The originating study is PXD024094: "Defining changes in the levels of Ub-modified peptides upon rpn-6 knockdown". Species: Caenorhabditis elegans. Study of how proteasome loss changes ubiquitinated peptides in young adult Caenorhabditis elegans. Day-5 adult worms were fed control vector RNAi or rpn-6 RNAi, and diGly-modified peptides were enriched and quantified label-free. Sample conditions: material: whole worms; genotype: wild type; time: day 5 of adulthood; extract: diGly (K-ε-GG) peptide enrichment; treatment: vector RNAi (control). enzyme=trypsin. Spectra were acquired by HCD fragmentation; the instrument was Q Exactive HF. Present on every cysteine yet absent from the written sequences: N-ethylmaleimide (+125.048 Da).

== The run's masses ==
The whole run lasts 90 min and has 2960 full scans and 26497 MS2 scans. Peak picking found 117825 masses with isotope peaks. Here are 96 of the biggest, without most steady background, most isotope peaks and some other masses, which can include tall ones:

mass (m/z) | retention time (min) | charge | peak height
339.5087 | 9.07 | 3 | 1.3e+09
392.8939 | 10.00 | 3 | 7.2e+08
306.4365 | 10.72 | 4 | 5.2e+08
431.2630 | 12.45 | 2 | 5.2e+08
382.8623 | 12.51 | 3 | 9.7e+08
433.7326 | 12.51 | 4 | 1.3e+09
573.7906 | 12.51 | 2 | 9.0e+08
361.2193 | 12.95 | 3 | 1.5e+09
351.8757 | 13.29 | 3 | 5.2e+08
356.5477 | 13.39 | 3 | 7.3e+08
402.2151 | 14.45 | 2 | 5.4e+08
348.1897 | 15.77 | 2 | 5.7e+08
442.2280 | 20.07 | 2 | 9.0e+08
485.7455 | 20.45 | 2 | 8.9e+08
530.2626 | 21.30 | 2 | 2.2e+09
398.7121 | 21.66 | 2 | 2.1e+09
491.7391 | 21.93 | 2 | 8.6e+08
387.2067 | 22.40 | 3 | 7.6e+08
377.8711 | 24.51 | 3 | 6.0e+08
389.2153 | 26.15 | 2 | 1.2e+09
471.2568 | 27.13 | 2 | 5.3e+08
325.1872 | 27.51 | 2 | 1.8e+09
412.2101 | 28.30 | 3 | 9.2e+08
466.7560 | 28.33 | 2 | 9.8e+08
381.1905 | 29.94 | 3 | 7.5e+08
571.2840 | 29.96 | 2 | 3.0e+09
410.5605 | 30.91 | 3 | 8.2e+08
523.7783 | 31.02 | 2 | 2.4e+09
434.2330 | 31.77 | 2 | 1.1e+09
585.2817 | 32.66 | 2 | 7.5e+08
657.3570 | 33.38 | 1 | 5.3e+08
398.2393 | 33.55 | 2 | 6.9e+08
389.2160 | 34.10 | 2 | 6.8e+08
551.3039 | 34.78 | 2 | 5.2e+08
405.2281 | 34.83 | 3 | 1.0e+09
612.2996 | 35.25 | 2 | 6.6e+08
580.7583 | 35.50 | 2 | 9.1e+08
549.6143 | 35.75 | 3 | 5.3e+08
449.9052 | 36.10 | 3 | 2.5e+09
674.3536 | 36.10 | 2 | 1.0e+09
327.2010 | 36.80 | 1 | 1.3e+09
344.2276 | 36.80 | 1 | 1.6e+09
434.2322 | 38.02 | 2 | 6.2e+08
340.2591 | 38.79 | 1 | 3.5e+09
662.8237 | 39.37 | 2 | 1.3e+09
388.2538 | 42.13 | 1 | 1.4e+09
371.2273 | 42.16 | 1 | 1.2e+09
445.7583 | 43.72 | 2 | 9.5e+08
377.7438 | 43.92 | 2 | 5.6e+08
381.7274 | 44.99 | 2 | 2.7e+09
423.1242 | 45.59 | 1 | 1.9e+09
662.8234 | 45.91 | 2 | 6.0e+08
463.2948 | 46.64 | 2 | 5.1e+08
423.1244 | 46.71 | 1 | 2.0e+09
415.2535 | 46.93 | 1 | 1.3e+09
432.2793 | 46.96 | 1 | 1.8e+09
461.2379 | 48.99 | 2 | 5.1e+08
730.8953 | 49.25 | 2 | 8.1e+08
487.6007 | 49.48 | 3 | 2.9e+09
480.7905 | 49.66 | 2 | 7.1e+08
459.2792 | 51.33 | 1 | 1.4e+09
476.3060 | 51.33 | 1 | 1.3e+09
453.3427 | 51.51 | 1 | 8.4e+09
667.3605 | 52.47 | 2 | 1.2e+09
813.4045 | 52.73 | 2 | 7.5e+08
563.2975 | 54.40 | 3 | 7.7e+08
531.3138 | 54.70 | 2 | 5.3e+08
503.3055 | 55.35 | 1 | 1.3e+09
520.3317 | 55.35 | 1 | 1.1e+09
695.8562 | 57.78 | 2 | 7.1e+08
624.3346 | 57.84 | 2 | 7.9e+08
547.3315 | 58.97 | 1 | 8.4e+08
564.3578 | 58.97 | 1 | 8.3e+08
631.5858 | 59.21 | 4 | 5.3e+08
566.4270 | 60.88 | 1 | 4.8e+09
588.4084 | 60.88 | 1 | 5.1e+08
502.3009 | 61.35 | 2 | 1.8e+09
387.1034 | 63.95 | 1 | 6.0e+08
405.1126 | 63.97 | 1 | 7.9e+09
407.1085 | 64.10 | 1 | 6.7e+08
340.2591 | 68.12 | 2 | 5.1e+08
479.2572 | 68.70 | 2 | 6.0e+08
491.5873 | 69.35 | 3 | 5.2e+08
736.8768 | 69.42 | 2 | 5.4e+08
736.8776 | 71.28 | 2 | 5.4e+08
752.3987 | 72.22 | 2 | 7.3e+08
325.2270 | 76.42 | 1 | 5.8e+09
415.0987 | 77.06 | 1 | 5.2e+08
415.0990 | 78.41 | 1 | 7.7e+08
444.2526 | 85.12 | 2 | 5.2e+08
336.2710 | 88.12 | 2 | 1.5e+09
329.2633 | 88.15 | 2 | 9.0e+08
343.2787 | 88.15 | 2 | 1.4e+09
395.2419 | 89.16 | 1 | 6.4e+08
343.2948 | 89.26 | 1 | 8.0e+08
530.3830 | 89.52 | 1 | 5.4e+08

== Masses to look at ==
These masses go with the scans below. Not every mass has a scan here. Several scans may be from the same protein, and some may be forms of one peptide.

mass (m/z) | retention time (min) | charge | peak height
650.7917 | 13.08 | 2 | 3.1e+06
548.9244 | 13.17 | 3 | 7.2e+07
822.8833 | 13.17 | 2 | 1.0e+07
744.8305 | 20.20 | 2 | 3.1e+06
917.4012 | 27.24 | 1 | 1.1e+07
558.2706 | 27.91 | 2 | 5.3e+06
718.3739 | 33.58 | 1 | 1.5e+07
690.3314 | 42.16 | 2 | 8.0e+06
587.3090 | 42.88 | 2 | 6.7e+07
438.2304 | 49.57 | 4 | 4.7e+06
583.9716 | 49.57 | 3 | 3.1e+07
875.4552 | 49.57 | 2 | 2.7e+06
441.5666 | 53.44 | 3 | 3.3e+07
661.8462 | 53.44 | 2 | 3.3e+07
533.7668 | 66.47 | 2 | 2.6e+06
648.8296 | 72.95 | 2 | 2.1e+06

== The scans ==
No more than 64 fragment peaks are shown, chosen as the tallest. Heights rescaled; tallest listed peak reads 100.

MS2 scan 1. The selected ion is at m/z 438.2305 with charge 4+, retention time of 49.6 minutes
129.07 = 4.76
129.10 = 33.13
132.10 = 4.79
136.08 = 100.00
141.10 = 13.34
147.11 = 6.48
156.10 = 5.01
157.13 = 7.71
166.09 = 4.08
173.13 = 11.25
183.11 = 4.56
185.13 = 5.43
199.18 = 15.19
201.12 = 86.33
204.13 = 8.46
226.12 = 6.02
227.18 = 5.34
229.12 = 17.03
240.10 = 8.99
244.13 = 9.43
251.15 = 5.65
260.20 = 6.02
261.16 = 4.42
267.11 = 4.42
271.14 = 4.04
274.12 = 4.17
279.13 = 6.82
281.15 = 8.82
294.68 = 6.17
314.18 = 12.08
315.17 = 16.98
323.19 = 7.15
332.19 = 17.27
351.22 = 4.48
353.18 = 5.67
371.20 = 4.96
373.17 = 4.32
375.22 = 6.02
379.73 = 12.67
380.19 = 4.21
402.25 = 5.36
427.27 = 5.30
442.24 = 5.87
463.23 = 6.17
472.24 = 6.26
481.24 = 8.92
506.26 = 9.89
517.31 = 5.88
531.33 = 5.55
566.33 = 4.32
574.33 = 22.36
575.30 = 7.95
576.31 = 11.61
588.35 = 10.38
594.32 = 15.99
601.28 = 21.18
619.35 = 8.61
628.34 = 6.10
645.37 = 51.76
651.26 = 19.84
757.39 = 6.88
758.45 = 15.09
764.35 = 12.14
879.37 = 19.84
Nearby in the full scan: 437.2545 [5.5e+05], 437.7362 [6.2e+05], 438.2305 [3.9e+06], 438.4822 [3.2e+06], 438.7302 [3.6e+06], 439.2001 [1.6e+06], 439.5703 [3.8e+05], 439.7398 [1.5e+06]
Explained peaks:
| m/z | ion |
|---|---|
| 147.11 | y1 |
| 204.13 | y2 |
| 332.19 | y3 |
| 574.33 | y4 |
| 645.37 | y5 |
| 323.19 | y5^2 |
| 758.45 | y6 |
| 379.73 | y6^2 |
| 229.12 | b2 |
| 472.24 | b4 |
| 601.28 | b5 |
| 764.35 | b6 |
| 879.37 | b7 |
| 129.10 | y1-18 |
| 314.18 | y3-18 |
| 315.17 | y3-17 |
| 628.34 | y5-17 |
| 201.12 | a2 |
| 157.13 | internal-IA-28 |
| 185.13 | internal-IA |
| 199.18 | internal-II-28 |
| 227.18 | internal-II |
| 244.13 | internal-KD |
| 371.20 | internal-K(gg)Q |
| 373.17 | internal-KDE |
| 427.27 | internal-IAK(gg) |
| 442.24 | internal-AK(gg)Q |
| 136.08 | immonium Y |
Likeliest peptide: DIKDEYDIIAK(gg)QGK (secure, 99%)
From: Intermediate filament protein ifb-1 (ifb-1, Q19289)

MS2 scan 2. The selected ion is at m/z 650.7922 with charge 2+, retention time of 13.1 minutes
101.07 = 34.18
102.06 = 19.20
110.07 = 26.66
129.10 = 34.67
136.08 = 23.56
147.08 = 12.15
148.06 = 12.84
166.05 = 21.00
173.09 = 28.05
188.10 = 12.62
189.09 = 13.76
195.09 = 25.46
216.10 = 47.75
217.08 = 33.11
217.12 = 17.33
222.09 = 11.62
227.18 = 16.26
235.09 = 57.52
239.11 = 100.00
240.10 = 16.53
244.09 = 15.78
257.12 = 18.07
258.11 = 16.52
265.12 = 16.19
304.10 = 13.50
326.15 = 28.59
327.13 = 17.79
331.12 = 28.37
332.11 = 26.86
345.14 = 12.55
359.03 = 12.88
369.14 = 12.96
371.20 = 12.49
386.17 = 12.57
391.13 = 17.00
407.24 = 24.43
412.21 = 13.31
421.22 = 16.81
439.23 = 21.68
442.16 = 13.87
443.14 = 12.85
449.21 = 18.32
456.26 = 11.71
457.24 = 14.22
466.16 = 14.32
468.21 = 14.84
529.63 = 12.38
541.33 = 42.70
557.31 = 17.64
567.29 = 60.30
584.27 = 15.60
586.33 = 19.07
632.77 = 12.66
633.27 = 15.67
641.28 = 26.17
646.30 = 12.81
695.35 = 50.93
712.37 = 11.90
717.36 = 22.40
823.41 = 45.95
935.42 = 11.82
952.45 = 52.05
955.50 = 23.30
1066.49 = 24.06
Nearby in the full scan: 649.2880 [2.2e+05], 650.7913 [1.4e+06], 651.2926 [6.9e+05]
Explained peaks:
| m/z | ion |
|---|---|
| 235.09 | y2 |
| 239.11 | b2 |
| 326.15 | b3 |
| 439.23 | b4 |
| 567.29 | b5 |
| 695.35 | b6 |
| 823.41 | b7 |
| 412.21 | b7^2 |
| 952.45 | b8 |
| 1066.49 | b9 |
| 584.27 | b10^2 |
| 217.08 | y2-18 |
| 331.12 | y3-18 |
| 332.11 | y3-17 |
| 421.22 | b4-18 |
| 935.42 | b8-17 |
| 468.21 | b8-17^2 |
| 188.10 | internal-NT-28 |
| 216.10 | internal-NT |
| 240.10 | internal-QE-18 |
| 244.09 | internal-EN |
| 257.12 | internal-QQ |
| 258.11 | internal-QE |
| 327.13 | internal-ENT-18 |
| 345.14 | internal-ENT |
| 386.17 | internal-QQE |
| 457.24 | internal-SLQQ |
| 101.07 | immonium Q |
| 102.06 | immonium E |
| 110.07 | immonium H |
Likeliest peptide: THSLQQQENTD (secure, 99%)
From: Intermediate filament protein ifb-1 (ifb-1, Q19289)

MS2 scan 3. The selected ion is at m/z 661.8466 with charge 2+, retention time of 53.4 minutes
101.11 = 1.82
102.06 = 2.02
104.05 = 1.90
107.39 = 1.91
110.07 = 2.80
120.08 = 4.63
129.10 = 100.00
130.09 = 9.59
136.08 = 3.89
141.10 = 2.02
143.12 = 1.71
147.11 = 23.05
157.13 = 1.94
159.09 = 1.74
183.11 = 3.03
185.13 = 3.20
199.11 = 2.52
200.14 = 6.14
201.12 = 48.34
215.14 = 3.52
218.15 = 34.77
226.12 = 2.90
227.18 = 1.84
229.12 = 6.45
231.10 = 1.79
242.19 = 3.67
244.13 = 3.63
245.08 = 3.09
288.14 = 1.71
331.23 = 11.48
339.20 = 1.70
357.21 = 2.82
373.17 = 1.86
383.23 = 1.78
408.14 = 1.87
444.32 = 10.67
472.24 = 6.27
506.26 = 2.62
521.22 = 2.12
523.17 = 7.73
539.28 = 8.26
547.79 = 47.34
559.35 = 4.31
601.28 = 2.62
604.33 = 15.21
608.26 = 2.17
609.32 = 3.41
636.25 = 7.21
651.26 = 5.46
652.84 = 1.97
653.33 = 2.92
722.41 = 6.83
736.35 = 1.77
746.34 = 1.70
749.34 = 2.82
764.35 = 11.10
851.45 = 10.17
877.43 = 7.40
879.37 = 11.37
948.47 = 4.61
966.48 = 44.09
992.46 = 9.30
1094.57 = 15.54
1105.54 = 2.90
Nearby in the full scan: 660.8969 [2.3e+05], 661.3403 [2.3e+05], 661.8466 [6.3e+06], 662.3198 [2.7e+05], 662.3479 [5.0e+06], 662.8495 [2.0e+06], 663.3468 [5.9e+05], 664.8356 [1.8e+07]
Relative to scan 1, the neutral mass is about 427.21 Da lighter. Recurring here: scan 1's b2, b4, b5, b6, b7 and y1. Shifted by that mass: scan 1's y5 to 218.15 (y2 here), y6 to 331.23 (y3 here).
Explained peaks:
| m/z | ion |
|---|---|
| 147.11 | y1 |
| 218.15 | y2 |
| 331.23 | y3 |
| 444.32 | y4 |
| 559.35 | y5 |
| 722.41 | y6 |
| 851.45 | y7 |
| 966.48 | y8 |
| 1094.57 | y9 |
| 547.79 | y9^2 |
| 604.33 | y10^2 |
| 229.12 | b2 |
| 357.21 | b3 |
| 472.24 | b4 |
| 601.28 | b5 |
| 764.35 | b6 |
| 879.37 | b7 |
| 992.46 | b8 |
| 1105.54 | b9 |
| 129.10 | y1-18 |
| 130.09 | y1-17 |
| 200.14 | y2-18 |
| 948.47 | y8-18 |
| 539.28 | y9-17^2 |
| 339.20 | b3-18 |
| 746.34 | b6-18 |
| 201.12 | a2 |
| 736.35 | a6 |
| 652.84 | precursor-18^2 |
| 653.33 | precursor-17^2 |
| 157.13 | internal-IA-28 |
| 185.13 | internal-IA |
| 227.18 | internal-II |
| 242.19 | internal-IK |
| 244.13 | internal-KD |
| 245.08 | internal-DE |
| 373.17 | internal-KDE |
| 408.14 | internal-DEY |
| 521.22 | internal-EYDI |
| 523.17 | internal-DEYD |
| 101.11 | immonium K |
| 102.06 | immonium E |
| 136.08 | immonium Y |
Likeliest peptide: DIKDEYDIIAK (secure, 99%)
From: Intermediate filament protein ifb-1 (ifb-1, Q19289)

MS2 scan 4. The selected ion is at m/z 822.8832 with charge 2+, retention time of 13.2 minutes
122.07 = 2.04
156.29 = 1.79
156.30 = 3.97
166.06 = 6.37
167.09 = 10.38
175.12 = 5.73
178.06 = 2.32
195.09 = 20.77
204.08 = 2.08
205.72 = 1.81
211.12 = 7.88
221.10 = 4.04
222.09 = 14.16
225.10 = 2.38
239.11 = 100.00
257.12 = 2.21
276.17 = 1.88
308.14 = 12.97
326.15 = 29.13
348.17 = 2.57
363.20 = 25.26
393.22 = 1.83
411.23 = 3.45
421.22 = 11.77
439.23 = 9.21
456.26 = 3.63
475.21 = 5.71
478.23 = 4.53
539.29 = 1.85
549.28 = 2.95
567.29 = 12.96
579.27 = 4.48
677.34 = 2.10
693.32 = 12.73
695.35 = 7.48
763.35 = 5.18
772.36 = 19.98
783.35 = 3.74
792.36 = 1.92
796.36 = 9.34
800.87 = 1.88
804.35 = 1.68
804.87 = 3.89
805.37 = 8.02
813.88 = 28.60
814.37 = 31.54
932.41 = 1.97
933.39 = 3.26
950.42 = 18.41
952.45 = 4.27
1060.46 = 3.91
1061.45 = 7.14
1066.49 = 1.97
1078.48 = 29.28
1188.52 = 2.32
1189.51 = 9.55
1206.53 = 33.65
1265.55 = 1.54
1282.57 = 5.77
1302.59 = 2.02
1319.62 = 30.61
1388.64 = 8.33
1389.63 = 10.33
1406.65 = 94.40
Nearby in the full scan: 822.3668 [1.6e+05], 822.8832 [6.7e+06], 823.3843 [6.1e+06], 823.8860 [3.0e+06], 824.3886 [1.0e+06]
Compared with scan 2, this peptide measures about 344.18 Da heavier. The peaks in common include that scan's b2, b3, b4, b5, b6, b8 and b9. Moved by the same mass: scan 2's y2 to 579.27 (y5 here).
Explained peaks:
| m/z | ion |
|---|---|
| 175.12 | y1 |
| 276.17 | y2 |
| 363.20 | y3 |
| 478.23 | y4 |
| 579.27 | y5 |
| 693.32 | y6 |
| 950.42 | y8 |
| 1078.48 | y9 |
| 1206.53 | y10 |
| 1319.62 | y11 |
| 1406.65 | y12 |
| 772.36 | y13^2 |
| 239.11 | b2 |
| 326.15 | b3 |
| 439.23 | b4 |
| 567.29 | b5 |
| 695.35 | b6 |
| 952.45 | b8 |
| 1066.49 | b9 |
| 1282.57 | b11 |
| 804.35 | y7-18 |
| 932.41 | y8-18 |
| 933.39 | y8-17 |
| 1060.46 | y9-18 |
| 1061.45 | y9-17 |
| 1188.52 | y10-18 |
| 1189.51 | y10-17 |
| 1302.59 | y11-17 |
| 1388.64 | y12-18 |
| 1389.63 | y12-17 |
| 763.35 | y13-18^2 |
| 221.10 | b2-18 |
| 308.14 | b3-18 |
| 421.22 | b4-18 |
| 549.28 | b5-18 |
| 677.34 | b6-18 |
| 1265.55 | b11-17 |
| 211.12 | a2 |
| 411.23 | a4 |
| 539.29 | a5 |
| 813.88 | precursor-18^2 |
| 814.37 | precursor-17^2 |
| 225.10 | internal-HS |
| 257.12 | internal-QQ |
Likeliest peptide: THSLQQQENTDSTR (secure, 99%)
From: Intermediate filament protein ifb-1 (ifb-1, Q19289)

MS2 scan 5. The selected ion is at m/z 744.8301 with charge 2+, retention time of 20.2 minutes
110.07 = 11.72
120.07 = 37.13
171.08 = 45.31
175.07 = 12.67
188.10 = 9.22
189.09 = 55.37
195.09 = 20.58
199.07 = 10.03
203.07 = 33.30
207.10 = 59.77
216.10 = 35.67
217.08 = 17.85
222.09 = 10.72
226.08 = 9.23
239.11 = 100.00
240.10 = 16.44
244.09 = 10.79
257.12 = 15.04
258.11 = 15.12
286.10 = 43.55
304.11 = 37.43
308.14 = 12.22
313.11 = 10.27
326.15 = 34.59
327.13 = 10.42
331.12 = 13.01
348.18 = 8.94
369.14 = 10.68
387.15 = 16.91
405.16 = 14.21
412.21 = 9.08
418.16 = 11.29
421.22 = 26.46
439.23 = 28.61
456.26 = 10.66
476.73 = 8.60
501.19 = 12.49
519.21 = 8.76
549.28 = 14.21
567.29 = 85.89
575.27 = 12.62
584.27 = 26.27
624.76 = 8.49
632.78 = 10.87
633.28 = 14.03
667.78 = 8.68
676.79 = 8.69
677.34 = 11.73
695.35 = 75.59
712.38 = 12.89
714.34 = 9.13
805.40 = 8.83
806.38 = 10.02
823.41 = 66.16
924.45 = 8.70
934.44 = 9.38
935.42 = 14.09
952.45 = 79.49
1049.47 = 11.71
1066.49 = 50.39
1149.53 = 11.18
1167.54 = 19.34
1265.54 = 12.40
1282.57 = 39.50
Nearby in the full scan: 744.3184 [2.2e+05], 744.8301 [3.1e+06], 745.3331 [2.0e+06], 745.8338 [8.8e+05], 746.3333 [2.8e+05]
Compared with scan 4, this peptide measures about 156.11 Da lighter. Shared peaks include that scan's b2, b3, b4, b5, b6, b8, b9 and b11. Moved by the same mass: scan 4's y3 to 207.10 (y2 here).
Explained peaks:
| m/z | ion |
|---|---|
| 120.07 | y1 |
| 207.10 | y2 |
| 239.11 | b2 |
| 326.15 | b3 |
| 439.23 | b4 |
| 567.29 | b5 |
| 695.35 | b6 |
| 348.18 | b6^2 |
| 823.41 | b7 |
| 412.21 | b7^2 |
| 952.45 | b8 |
| 476.73 | b8^2 |
| 1066.49 | b9 |
| 1167.54 | b10 |
| 584.27 | b10^2 |
| 1282.57 | b11 |
| 189.09 | y2-18 |
| 304.11 | y3-18 |
| 405.16 | y4-18 |
| 519.21 | y5-18 |
| 308.14 | b3-18 |
| 421.22 | b4-18 |
| 549.28 | b5-18 |
| 677.34 | b6-18 |
| 806.38 | b7-17 |
| 934.44 | b8-18 |
| 935.42 | b8-17 |
| 1049.47 | b9-17 |
| 1149.53 | b10-18 |
| 575.27 | b10-18^2 |
| 1265.54 | b11-17 |
| 632.78 | b11-18^2 |
| 633.28 | b11-17^2 |
| 676.79 | b12-17^2 |
| 924.45 | a8 |
| 175.07 | internal-DS-28 |
| 188.10 | internal-NT-28 |
| 199.07 | internal-TD-18 |
| 203.07 | internal-DS |
| 216.10 | internal-NT |
| 217.08 | internal-TD |
| 226.08 | internal-EN-18 |
| 240.10 | internal-QE-18 |
| 244.09 | internal-EN |
| 257.12 | internal-QQ |
| 258.11 | internal-QE |
| 313.11 | internal-NTD-18 |
| 331.12 | internal-NTD |
| 418.16 | internal-NTDS |
| 110.07 | immonium H |
Likeliest peptide: THSLQQQENTDST (secure, 99%)
From: Intermediate filament protein ifb-1 (ifb-1, Q19289)

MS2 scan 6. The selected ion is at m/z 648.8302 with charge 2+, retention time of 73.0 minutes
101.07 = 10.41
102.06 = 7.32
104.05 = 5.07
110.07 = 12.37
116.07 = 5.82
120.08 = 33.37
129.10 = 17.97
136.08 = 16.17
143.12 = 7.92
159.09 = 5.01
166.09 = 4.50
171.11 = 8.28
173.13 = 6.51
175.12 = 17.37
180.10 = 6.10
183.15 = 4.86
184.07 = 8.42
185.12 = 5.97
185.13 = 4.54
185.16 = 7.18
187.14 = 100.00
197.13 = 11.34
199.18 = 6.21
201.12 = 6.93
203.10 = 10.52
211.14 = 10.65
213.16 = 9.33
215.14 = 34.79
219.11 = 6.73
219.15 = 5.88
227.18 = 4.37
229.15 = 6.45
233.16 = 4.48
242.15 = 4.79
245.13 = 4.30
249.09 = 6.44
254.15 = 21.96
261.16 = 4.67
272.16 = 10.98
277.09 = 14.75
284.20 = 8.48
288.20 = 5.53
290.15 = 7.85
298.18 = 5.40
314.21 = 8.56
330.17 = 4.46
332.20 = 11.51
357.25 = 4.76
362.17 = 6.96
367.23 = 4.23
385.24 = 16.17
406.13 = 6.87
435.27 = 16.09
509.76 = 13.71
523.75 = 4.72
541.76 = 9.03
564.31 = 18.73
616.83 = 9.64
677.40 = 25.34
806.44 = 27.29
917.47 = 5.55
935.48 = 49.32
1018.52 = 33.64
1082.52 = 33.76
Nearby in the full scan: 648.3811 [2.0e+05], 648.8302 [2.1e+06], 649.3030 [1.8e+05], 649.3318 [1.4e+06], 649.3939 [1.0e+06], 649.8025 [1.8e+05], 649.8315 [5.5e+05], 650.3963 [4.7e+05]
Explained peaks:
| m/z | ion |
|---|---|
| 175.12 | y1 |
| 288.20 | y2 |
| 435.27 | y3 |
| 564.31 | y4 |
| 677.40 | y5 |
| 806.44 | y6 |
| 935.48 | y7 |
| 1082.52 | y8 |
| 541.76 | y8^2 |
| 215.14 | b2 |
| 362.17 | b3 |
| 917.47 | y7-18 |
| 1018.52 | y8-64 |
| 509.76 | y8-64^2 |
| 197.13 | b2-18 |
| 298.18 | b3-64 |
| 187.14 | a2 |
| 616.83 | precursor-64^2 |
| 233.16 | internal-FL-28 |
| 249.09 | internal-M(ox)E-28 |
| 261.16 | internal-FL |
| 277.09 | internal-M(ox)E |
| 406.13 | internal-M(ox)EE |
| 102.06 | immonium E |
| 104.05 | immonium M |
| 120.08 | immonium F |
Likeliest peptide: TLM(ox)EELEFLR (secure, 99%)
From: Intermediate filament protein ifb-1 (ifb-1, Q19289)

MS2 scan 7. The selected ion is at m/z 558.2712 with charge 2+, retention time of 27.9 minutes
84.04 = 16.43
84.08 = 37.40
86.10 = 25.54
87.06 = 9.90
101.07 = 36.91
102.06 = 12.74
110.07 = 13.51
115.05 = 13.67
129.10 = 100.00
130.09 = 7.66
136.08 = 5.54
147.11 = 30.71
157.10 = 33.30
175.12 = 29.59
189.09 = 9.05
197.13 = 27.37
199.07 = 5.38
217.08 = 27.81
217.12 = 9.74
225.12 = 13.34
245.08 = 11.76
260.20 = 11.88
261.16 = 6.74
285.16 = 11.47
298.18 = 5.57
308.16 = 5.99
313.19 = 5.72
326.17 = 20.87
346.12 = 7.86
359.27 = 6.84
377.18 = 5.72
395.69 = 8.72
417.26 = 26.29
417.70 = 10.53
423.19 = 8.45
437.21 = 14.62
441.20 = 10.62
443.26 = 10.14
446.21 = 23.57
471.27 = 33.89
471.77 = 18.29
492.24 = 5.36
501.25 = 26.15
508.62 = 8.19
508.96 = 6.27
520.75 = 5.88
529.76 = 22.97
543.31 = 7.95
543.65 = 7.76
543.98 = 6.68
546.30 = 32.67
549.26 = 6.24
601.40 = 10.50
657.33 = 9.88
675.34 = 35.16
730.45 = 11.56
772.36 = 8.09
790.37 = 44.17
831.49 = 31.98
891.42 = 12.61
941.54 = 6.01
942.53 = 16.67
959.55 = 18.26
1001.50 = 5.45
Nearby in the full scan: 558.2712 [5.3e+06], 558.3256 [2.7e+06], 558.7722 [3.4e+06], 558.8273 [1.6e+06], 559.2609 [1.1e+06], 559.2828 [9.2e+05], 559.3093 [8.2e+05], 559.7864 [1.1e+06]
Explained peaks:
| m/z | ion |
|---|---|
| 175.12 | y1 |
| 417.26 | y2 |
| 546.30 | y3 |
| 675.34 | y4 |
| 790.37 | y5 |
| 395.69 | y5^2 |
| 891.42 | y6 |
| 446.21 | y6^2 |
| 225.12 | b2 |
| 326.17 | b3 |
| 441.20 | b4 |
| 657.33 | y4-18 |
| 772.36 | y5-18 |
| 437.21 | y6-18^2 |
| 308.16 | b3-18 |
| 423.19 | b4-18 |
| 84.04 | a1 |
| 197.13 | a2 |
| 298.18 | a3 |
| 549.26 | precursor-18^2 |
| 346.12 | internal-TDE |
| 86.10 | immonium L/I |
| 101.07 | immonium Q |
| 102.06 | immonium E |
Likeliest peptide: (pyro)-QLTDEEK(gg)R (probable, 90%)
From: Intermediate filament protein ifb-1 (ifb-1, Q19289)

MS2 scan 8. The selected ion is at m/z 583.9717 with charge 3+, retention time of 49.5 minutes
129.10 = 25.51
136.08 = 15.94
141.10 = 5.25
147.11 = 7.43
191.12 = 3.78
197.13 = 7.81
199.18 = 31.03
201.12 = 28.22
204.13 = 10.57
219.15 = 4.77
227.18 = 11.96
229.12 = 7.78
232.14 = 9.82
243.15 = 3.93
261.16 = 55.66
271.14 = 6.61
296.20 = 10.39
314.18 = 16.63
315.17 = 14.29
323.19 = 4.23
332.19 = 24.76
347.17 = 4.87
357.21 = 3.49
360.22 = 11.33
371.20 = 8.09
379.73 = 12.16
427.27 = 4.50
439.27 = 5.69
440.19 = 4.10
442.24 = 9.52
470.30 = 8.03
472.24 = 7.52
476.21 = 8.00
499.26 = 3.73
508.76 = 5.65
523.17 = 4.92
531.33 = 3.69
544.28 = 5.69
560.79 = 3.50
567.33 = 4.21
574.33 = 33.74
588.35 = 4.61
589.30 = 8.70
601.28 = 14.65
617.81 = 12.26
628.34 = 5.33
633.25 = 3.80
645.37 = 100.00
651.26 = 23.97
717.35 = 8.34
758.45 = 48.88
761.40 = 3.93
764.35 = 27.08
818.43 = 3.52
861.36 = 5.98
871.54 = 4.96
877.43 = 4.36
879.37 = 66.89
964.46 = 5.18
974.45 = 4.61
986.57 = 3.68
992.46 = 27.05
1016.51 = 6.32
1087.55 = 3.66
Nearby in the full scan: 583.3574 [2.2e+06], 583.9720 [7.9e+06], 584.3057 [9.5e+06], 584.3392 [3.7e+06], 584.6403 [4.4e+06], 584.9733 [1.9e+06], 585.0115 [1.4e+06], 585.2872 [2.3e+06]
The same neutral mass as scan 1, in a different charge state and at about the same time. The peaks in common include scan 1's y1, y2, y3, y4, y5, y5^2, y6 and y6^2.
Explained peaks:
| m/z | ion |
|---|---|
| 147.11 | y1 |
| 204.13 | y2 |
| 332.19 | y3 |
| 574.33 | y4 |
| 645.37 | y5 |
| 323.19 | y5^2 |
| 758.45 | y6 |
| 379.73 | y6^2 |
| 871.54 | y7 |
| 986.57 | y8 |
| 761.40 | y12^2 |
| 229.12 | b2 |
| 357.21 | b3 |
| 472.24 | b4 |
| 601.28 | b5 |
| 764.35 | b6 |
| 879.37 | b7 |
| 440.19 | b7^2 |
| 992.46 | b8 |
| 129.10 | y1-18 |
| 314.18 | y3-18 |
| 315.17 | y3-17 |
| 628.34 | y5-17 |
| 861.36 | b7-18 |
| 974.45 | b8-18 |
| 201.12 | a2 |
| 964.46 | a8 |
| 199.18 | internal-II-28 |
| 227.18 | internal-II |
| 371.20 | internal-K(gg)Q |
| 427.27 | internal-IAK(gg) |
| 442.24 | internal-AK(gg)Q |
| 499.26 | internal-AK(gg)QG |
| 523.17 | internal-DEYD |
| 136.08 | immonium Y |
Likeliest peptide: DIKDEYDIIAK(gg)QGK (secure, 99%)
From: Intermediate filament protein ifb-1 (ifb-1, Q19289)

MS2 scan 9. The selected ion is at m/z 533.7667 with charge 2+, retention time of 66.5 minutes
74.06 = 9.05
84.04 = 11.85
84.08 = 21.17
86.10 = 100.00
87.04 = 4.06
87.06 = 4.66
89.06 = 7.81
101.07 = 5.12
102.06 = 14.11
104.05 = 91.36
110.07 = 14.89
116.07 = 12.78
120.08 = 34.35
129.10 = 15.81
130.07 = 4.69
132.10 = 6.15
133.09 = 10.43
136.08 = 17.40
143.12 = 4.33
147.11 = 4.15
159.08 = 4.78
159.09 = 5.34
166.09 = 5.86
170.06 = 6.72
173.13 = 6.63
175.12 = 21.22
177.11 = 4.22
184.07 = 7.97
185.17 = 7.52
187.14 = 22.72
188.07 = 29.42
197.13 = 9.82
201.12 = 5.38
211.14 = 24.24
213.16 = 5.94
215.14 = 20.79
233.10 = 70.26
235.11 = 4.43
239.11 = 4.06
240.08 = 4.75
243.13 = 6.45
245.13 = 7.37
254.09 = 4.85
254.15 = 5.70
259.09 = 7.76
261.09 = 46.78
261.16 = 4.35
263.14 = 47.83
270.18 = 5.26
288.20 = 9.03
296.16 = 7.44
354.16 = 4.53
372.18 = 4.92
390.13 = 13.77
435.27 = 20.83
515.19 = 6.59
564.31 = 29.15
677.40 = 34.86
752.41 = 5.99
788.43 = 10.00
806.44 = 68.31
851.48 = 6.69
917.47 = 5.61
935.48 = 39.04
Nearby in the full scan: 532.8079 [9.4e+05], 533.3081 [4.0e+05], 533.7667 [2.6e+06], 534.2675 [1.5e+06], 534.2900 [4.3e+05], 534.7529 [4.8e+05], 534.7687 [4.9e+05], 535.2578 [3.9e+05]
Compared with scan 6, the neutral mass is about 230.13 Da lighter. Shared peaks include scan 6's y1, y2, y3, y4, y5, y6 and y7.
Explained peaks:
| m/z | ion |
|---|---|
| 175.12 | y1 |
| 288.20 | y2 |
| 435.27 | y3 |
| 564.31 | y4 |
| 677.40 | y5 |
| 806.44 | y6 |
| 935.48 | y7 |
| 261.09 | b2 |
| 390.13 | b3 |
| 788.43 | y6-18 |
| 917.47 | y7-18 |
| 233.10 | a2 |
| 215.14 | internal-EL-28 |
| 243.13 | internal-EL |
| 259.09 | internal-EE |
| 261.16 | internal-FL |
| 354.16 | internal-EEL-18 |
| 372.18 | internal-EEL |
| 84.04 | immonium E-18 |
| 86.10 | immonium L/I |
| 102.06 | immonium E |
| 104.05 | immonium M |
| 120.08 | immonium F |
Likeliest peptide: MEELEFLR (secure, 99%)
From: Intermediate filament protein ifb-1 (ifb-1, Q19289)

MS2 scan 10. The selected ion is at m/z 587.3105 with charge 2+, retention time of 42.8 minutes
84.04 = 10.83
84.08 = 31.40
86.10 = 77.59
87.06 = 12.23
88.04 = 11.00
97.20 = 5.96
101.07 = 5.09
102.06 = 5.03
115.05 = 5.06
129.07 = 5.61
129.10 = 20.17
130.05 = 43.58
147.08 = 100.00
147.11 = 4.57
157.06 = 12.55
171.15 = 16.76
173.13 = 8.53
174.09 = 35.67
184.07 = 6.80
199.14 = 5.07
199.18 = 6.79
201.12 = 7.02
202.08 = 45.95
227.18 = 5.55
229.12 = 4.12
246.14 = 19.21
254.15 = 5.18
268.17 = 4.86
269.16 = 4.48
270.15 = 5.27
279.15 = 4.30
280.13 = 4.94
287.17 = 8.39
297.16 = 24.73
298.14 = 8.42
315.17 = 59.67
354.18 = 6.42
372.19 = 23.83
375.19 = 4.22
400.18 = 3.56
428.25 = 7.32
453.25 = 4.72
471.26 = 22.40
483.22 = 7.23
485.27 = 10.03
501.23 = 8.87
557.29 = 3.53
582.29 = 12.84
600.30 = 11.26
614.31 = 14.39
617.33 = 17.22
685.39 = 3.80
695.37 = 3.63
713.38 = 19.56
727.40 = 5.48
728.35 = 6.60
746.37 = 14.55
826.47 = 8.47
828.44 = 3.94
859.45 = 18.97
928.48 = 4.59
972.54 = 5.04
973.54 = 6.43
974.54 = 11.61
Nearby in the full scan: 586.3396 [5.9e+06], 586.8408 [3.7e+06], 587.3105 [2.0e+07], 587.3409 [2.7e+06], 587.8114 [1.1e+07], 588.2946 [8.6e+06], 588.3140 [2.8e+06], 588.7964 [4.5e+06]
Explained peaks:
| m/z | ion |
|---|---|
| 147.08 | y1 |
| 246.14 | y2 |
| 375.19 | y3 |
| 617.33 | y4 |
| 746.37 | y5 |
| 859.45 | y6 |
| 972.54 | y7 |
| 202.08 | b2 |
| 315.17 | b3 |
| 428.25 | b4 |
| 557.29 | b5 |
| 928.48 | b7 |
| 129.07 | y1-18 |
| 130.05 | y1-17 |
| 229.12 | y2-17 |
| 600.30 | y4-17 |
| 728.35 | y5-18 |
| 184.07 | b2-18 |
| 297.16 | b3-18 |
| 298.14 | b3-17 |
| 87.06 | a1 |
| 174.09 | a2 |
| 287.17 | a3 |
| 173.13 | internal-SL-28 |
| 199.18 | internal-LL-28 |
| 201.12 | internal-SL |
| 227.18 | internal-LL |
| 354.18 | internal-EK(gg)-18 |
| 372.19 | internal-EK(gg) |
| 453.25 | internal-K(gg)EV-18 |
| 471.26 | internal-K(gg)EV |
| 483.22 | internal-EK(gg)E-18 |
| 485.27 | internal-LEK(gg) |
| 501.23 | internal-EK(gg)E |
| 614.31 | internal-LEK(gg)E |
| 84.04 | immonium E-18 |
| 86.10 | immonium L/I |
| 101.07 | immonium Q |
| 102.06 | immonium E |
Likeliest peptide: NSLLEK(gg)EVQ (secure, 99%)
From: Intermediate filament protein ifb-1 (ifb-1, Q19289)

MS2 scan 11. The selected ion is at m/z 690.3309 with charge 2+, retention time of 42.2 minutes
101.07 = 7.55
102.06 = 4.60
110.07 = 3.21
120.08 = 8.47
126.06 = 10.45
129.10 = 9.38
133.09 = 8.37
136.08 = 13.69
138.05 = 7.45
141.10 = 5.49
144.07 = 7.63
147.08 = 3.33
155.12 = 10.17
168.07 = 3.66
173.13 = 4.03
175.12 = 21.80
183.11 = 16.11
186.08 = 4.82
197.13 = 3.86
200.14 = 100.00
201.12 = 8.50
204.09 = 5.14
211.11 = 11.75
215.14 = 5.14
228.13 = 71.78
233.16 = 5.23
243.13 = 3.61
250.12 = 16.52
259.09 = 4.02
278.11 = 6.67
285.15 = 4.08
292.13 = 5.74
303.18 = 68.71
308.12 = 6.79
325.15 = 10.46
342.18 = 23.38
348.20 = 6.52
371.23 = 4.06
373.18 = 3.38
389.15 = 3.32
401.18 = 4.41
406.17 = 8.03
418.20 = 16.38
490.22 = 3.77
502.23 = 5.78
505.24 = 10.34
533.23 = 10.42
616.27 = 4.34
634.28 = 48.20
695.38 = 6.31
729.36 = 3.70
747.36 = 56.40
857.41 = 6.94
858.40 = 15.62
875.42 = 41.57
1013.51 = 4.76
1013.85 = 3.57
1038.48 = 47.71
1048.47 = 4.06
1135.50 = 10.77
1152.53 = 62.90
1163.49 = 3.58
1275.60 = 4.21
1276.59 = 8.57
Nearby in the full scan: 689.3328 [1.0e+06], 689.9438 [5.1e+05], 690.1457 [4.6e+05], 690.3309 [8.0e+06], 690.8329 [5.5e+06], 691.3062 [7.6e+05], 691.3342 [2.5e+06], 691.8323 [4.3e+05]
Explained peaks:
| m/z | ion |
|---|---|
| 175.12 | y1 |
| 303.18 | y2 |
| 418.20 | y3 |
| 533.23 | y4 |
| 634.28 | y5 |
| 747.36 | y6 |
| 875.42 | y7 |
| 1038.48 | y8 |
| 1152.53 | y9 |
| 228.13 | b2 |
| 342.18 | b3 |
| 505.24 | b4 |
| 401.18 | y3-17 |
| 857.41 | y7-18 |
| 858.40 | y7-17 |
| 1135.50 | y9-17 |
| 211.11 | b2-17 |
| 325.15 | b3-17 |
| 616.27 | b5-17 |
| 729.36 | b6-17 |
| 200.14 | a2 |
| 197.13 | internal-LT-18 |
| 215.14 | internal-LT |
| 250.12 | internal-NY-28 |
| 278.11 | internal-NY |
| 292.13 | internal-YQ |
| 406.17 | internal-NYQ |
| 101.07 | immonium Q |
| 136.08 | immonium Y |
Likeliest peptide: NLNYQLTDDQR (secure, 99%)
From: Intermediate filament protein ifb-1 (ifb-1, Q19289)

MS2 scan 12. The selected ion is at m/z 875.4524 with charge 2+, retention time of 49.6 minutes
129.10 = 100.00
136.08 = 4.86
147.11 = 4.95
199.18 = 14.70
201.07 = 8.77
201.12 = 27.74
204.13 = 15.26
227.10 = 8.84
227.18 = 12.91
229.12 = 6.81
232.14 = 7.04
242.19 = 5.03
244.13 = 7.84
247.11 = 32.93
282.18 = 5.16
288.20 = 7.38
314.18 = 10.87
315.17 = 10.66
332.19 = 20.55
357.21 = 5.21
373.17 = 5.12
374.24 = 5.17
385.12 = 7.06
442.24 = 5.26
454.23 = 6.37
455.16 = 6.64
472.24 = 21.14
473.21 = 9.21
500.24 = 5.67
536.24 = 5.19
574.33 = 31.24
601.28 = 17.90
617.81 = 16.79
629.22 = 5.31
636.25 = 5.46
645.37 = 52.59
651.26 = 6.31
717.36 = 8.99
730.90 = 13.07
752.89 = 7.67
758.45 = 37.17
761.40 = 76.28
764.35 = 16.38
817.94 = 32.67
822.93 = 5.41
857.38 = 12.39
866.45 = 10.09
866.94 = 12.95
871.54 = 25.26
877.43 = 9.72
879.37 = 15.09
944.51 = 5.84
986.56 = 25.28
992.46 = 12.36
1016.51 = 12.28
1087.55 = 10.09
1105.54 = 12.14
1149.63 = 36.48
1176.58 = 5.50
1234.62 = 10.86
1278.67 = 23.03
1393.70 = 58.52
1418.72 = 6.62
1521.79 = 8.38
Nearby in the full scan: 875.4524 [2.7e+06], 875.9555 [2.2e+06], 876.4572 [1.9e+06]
The same neutral mass as scan 1, at another charge and at about the same time. The peaks in common include scan 1's b6, b7, y1, y2, y3, y4, y5 and y6.
Explained peaks:
| m/z | ion |
|---|---|
| 147.11 | y1 |
| 204.13 | y2 |
| 332.19 | y3 |
| 574.33 | y4 |
| 645.37 | y5 |
| 758.45 | y6 |
| 871.54 | y7 |
| 986.56 | y8 |
| 1149.63 | y9 |
| 1278.67 | y10 |
| 1393.70 | y11 |
| 1521.79 | y12 |
| 761.40 | y12^2 |
| 817.94 | y13^2 |
| 229.12 | b2 |
| 357.21 | b3 |
| 472.24 | b4 |
| 601.28 | b5 |
| 764.35 | b6 |
| 879.37 | b7 |
| 992.46 | b8 |
| 1105.54 | b9 |
| 1176.58 | b10 |
| 1418.72 | b11 |
| 129.10 | y1-18 |
| 314.18 | y3-18 |
| 315.17 | y3-17 |
| 752.89 | y12-17^2 |
| 454.23 | b4-18 |
| 201.12 | a2 |
| 866.45 | precursor-18^2 |
| 866.94 | precursor-17^2 |
| 199.18 | internal-II-28 |
| 227.18 | internal-II |
| 242.19 | internal-IK |
| 244.13 | internal-KD |
| 373.17 | internal-KDE |
| 442.24 | internal-AK(gg)Q |
| 536.24 | internal-KDEY |
| 136.08 | immonium Y |
Likeliest peptide: DIKDEYDIIAK(gg)QGK (secure, 99%)
From: Intermediate filament protein ifb-1 (ifb-1, Q19289)

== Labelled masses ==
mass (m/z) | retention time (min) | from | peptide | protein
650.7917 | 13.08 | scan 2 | THSLQQQENTD | ifb-1
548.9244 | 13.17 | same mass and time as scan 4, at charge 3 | THSLQQQENTDSTR | ifb-1
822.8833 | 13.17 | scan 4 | THSLQQQENTDSTR | ifb-1
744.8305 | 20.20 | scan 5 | THSLQQQENTDST | ifb-1
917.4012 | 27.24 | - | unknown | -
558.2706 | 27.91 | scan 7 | (pyro)-QLTDEEK(gg)R | ifb-1
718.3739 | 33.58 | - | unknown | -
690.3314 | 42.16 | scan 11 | NLNYQLTDDQR | ifb-1
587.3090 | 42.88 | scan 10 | NSLLEK(gg)EVQ | ifb-1
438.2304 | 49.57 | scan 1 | DIKDEYDIIAK(gg)QGK | ifb-1
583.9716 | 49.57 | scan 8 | DIKDEYDIIAK(gg)QGK | ifb-1
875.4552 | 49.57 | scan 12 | DIKDEYDIIAK(gg)QGK | ifb-1
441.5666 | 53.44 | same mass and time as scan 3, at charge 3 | DIKDEYDIIAK | ifb-1
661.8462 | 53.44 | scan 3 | DIKDEYDIIAK | ifb-1
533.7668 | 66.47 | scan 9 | MEELEFLR | ifb-1
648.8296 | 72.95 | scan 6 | TLM(ox)EELEFLR | ifb-1

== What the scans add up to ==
- Scans 1, 2, 3, 4, 5, 6, 7, 8, 9, 10, 11 and 12: 10 peptides of Intermediate filament protein ifb-1 (ifb-1, Q19289). These scans cover residues 207-214, 249-258, 293-306, 359-378 and 445-458 of its 589 residues.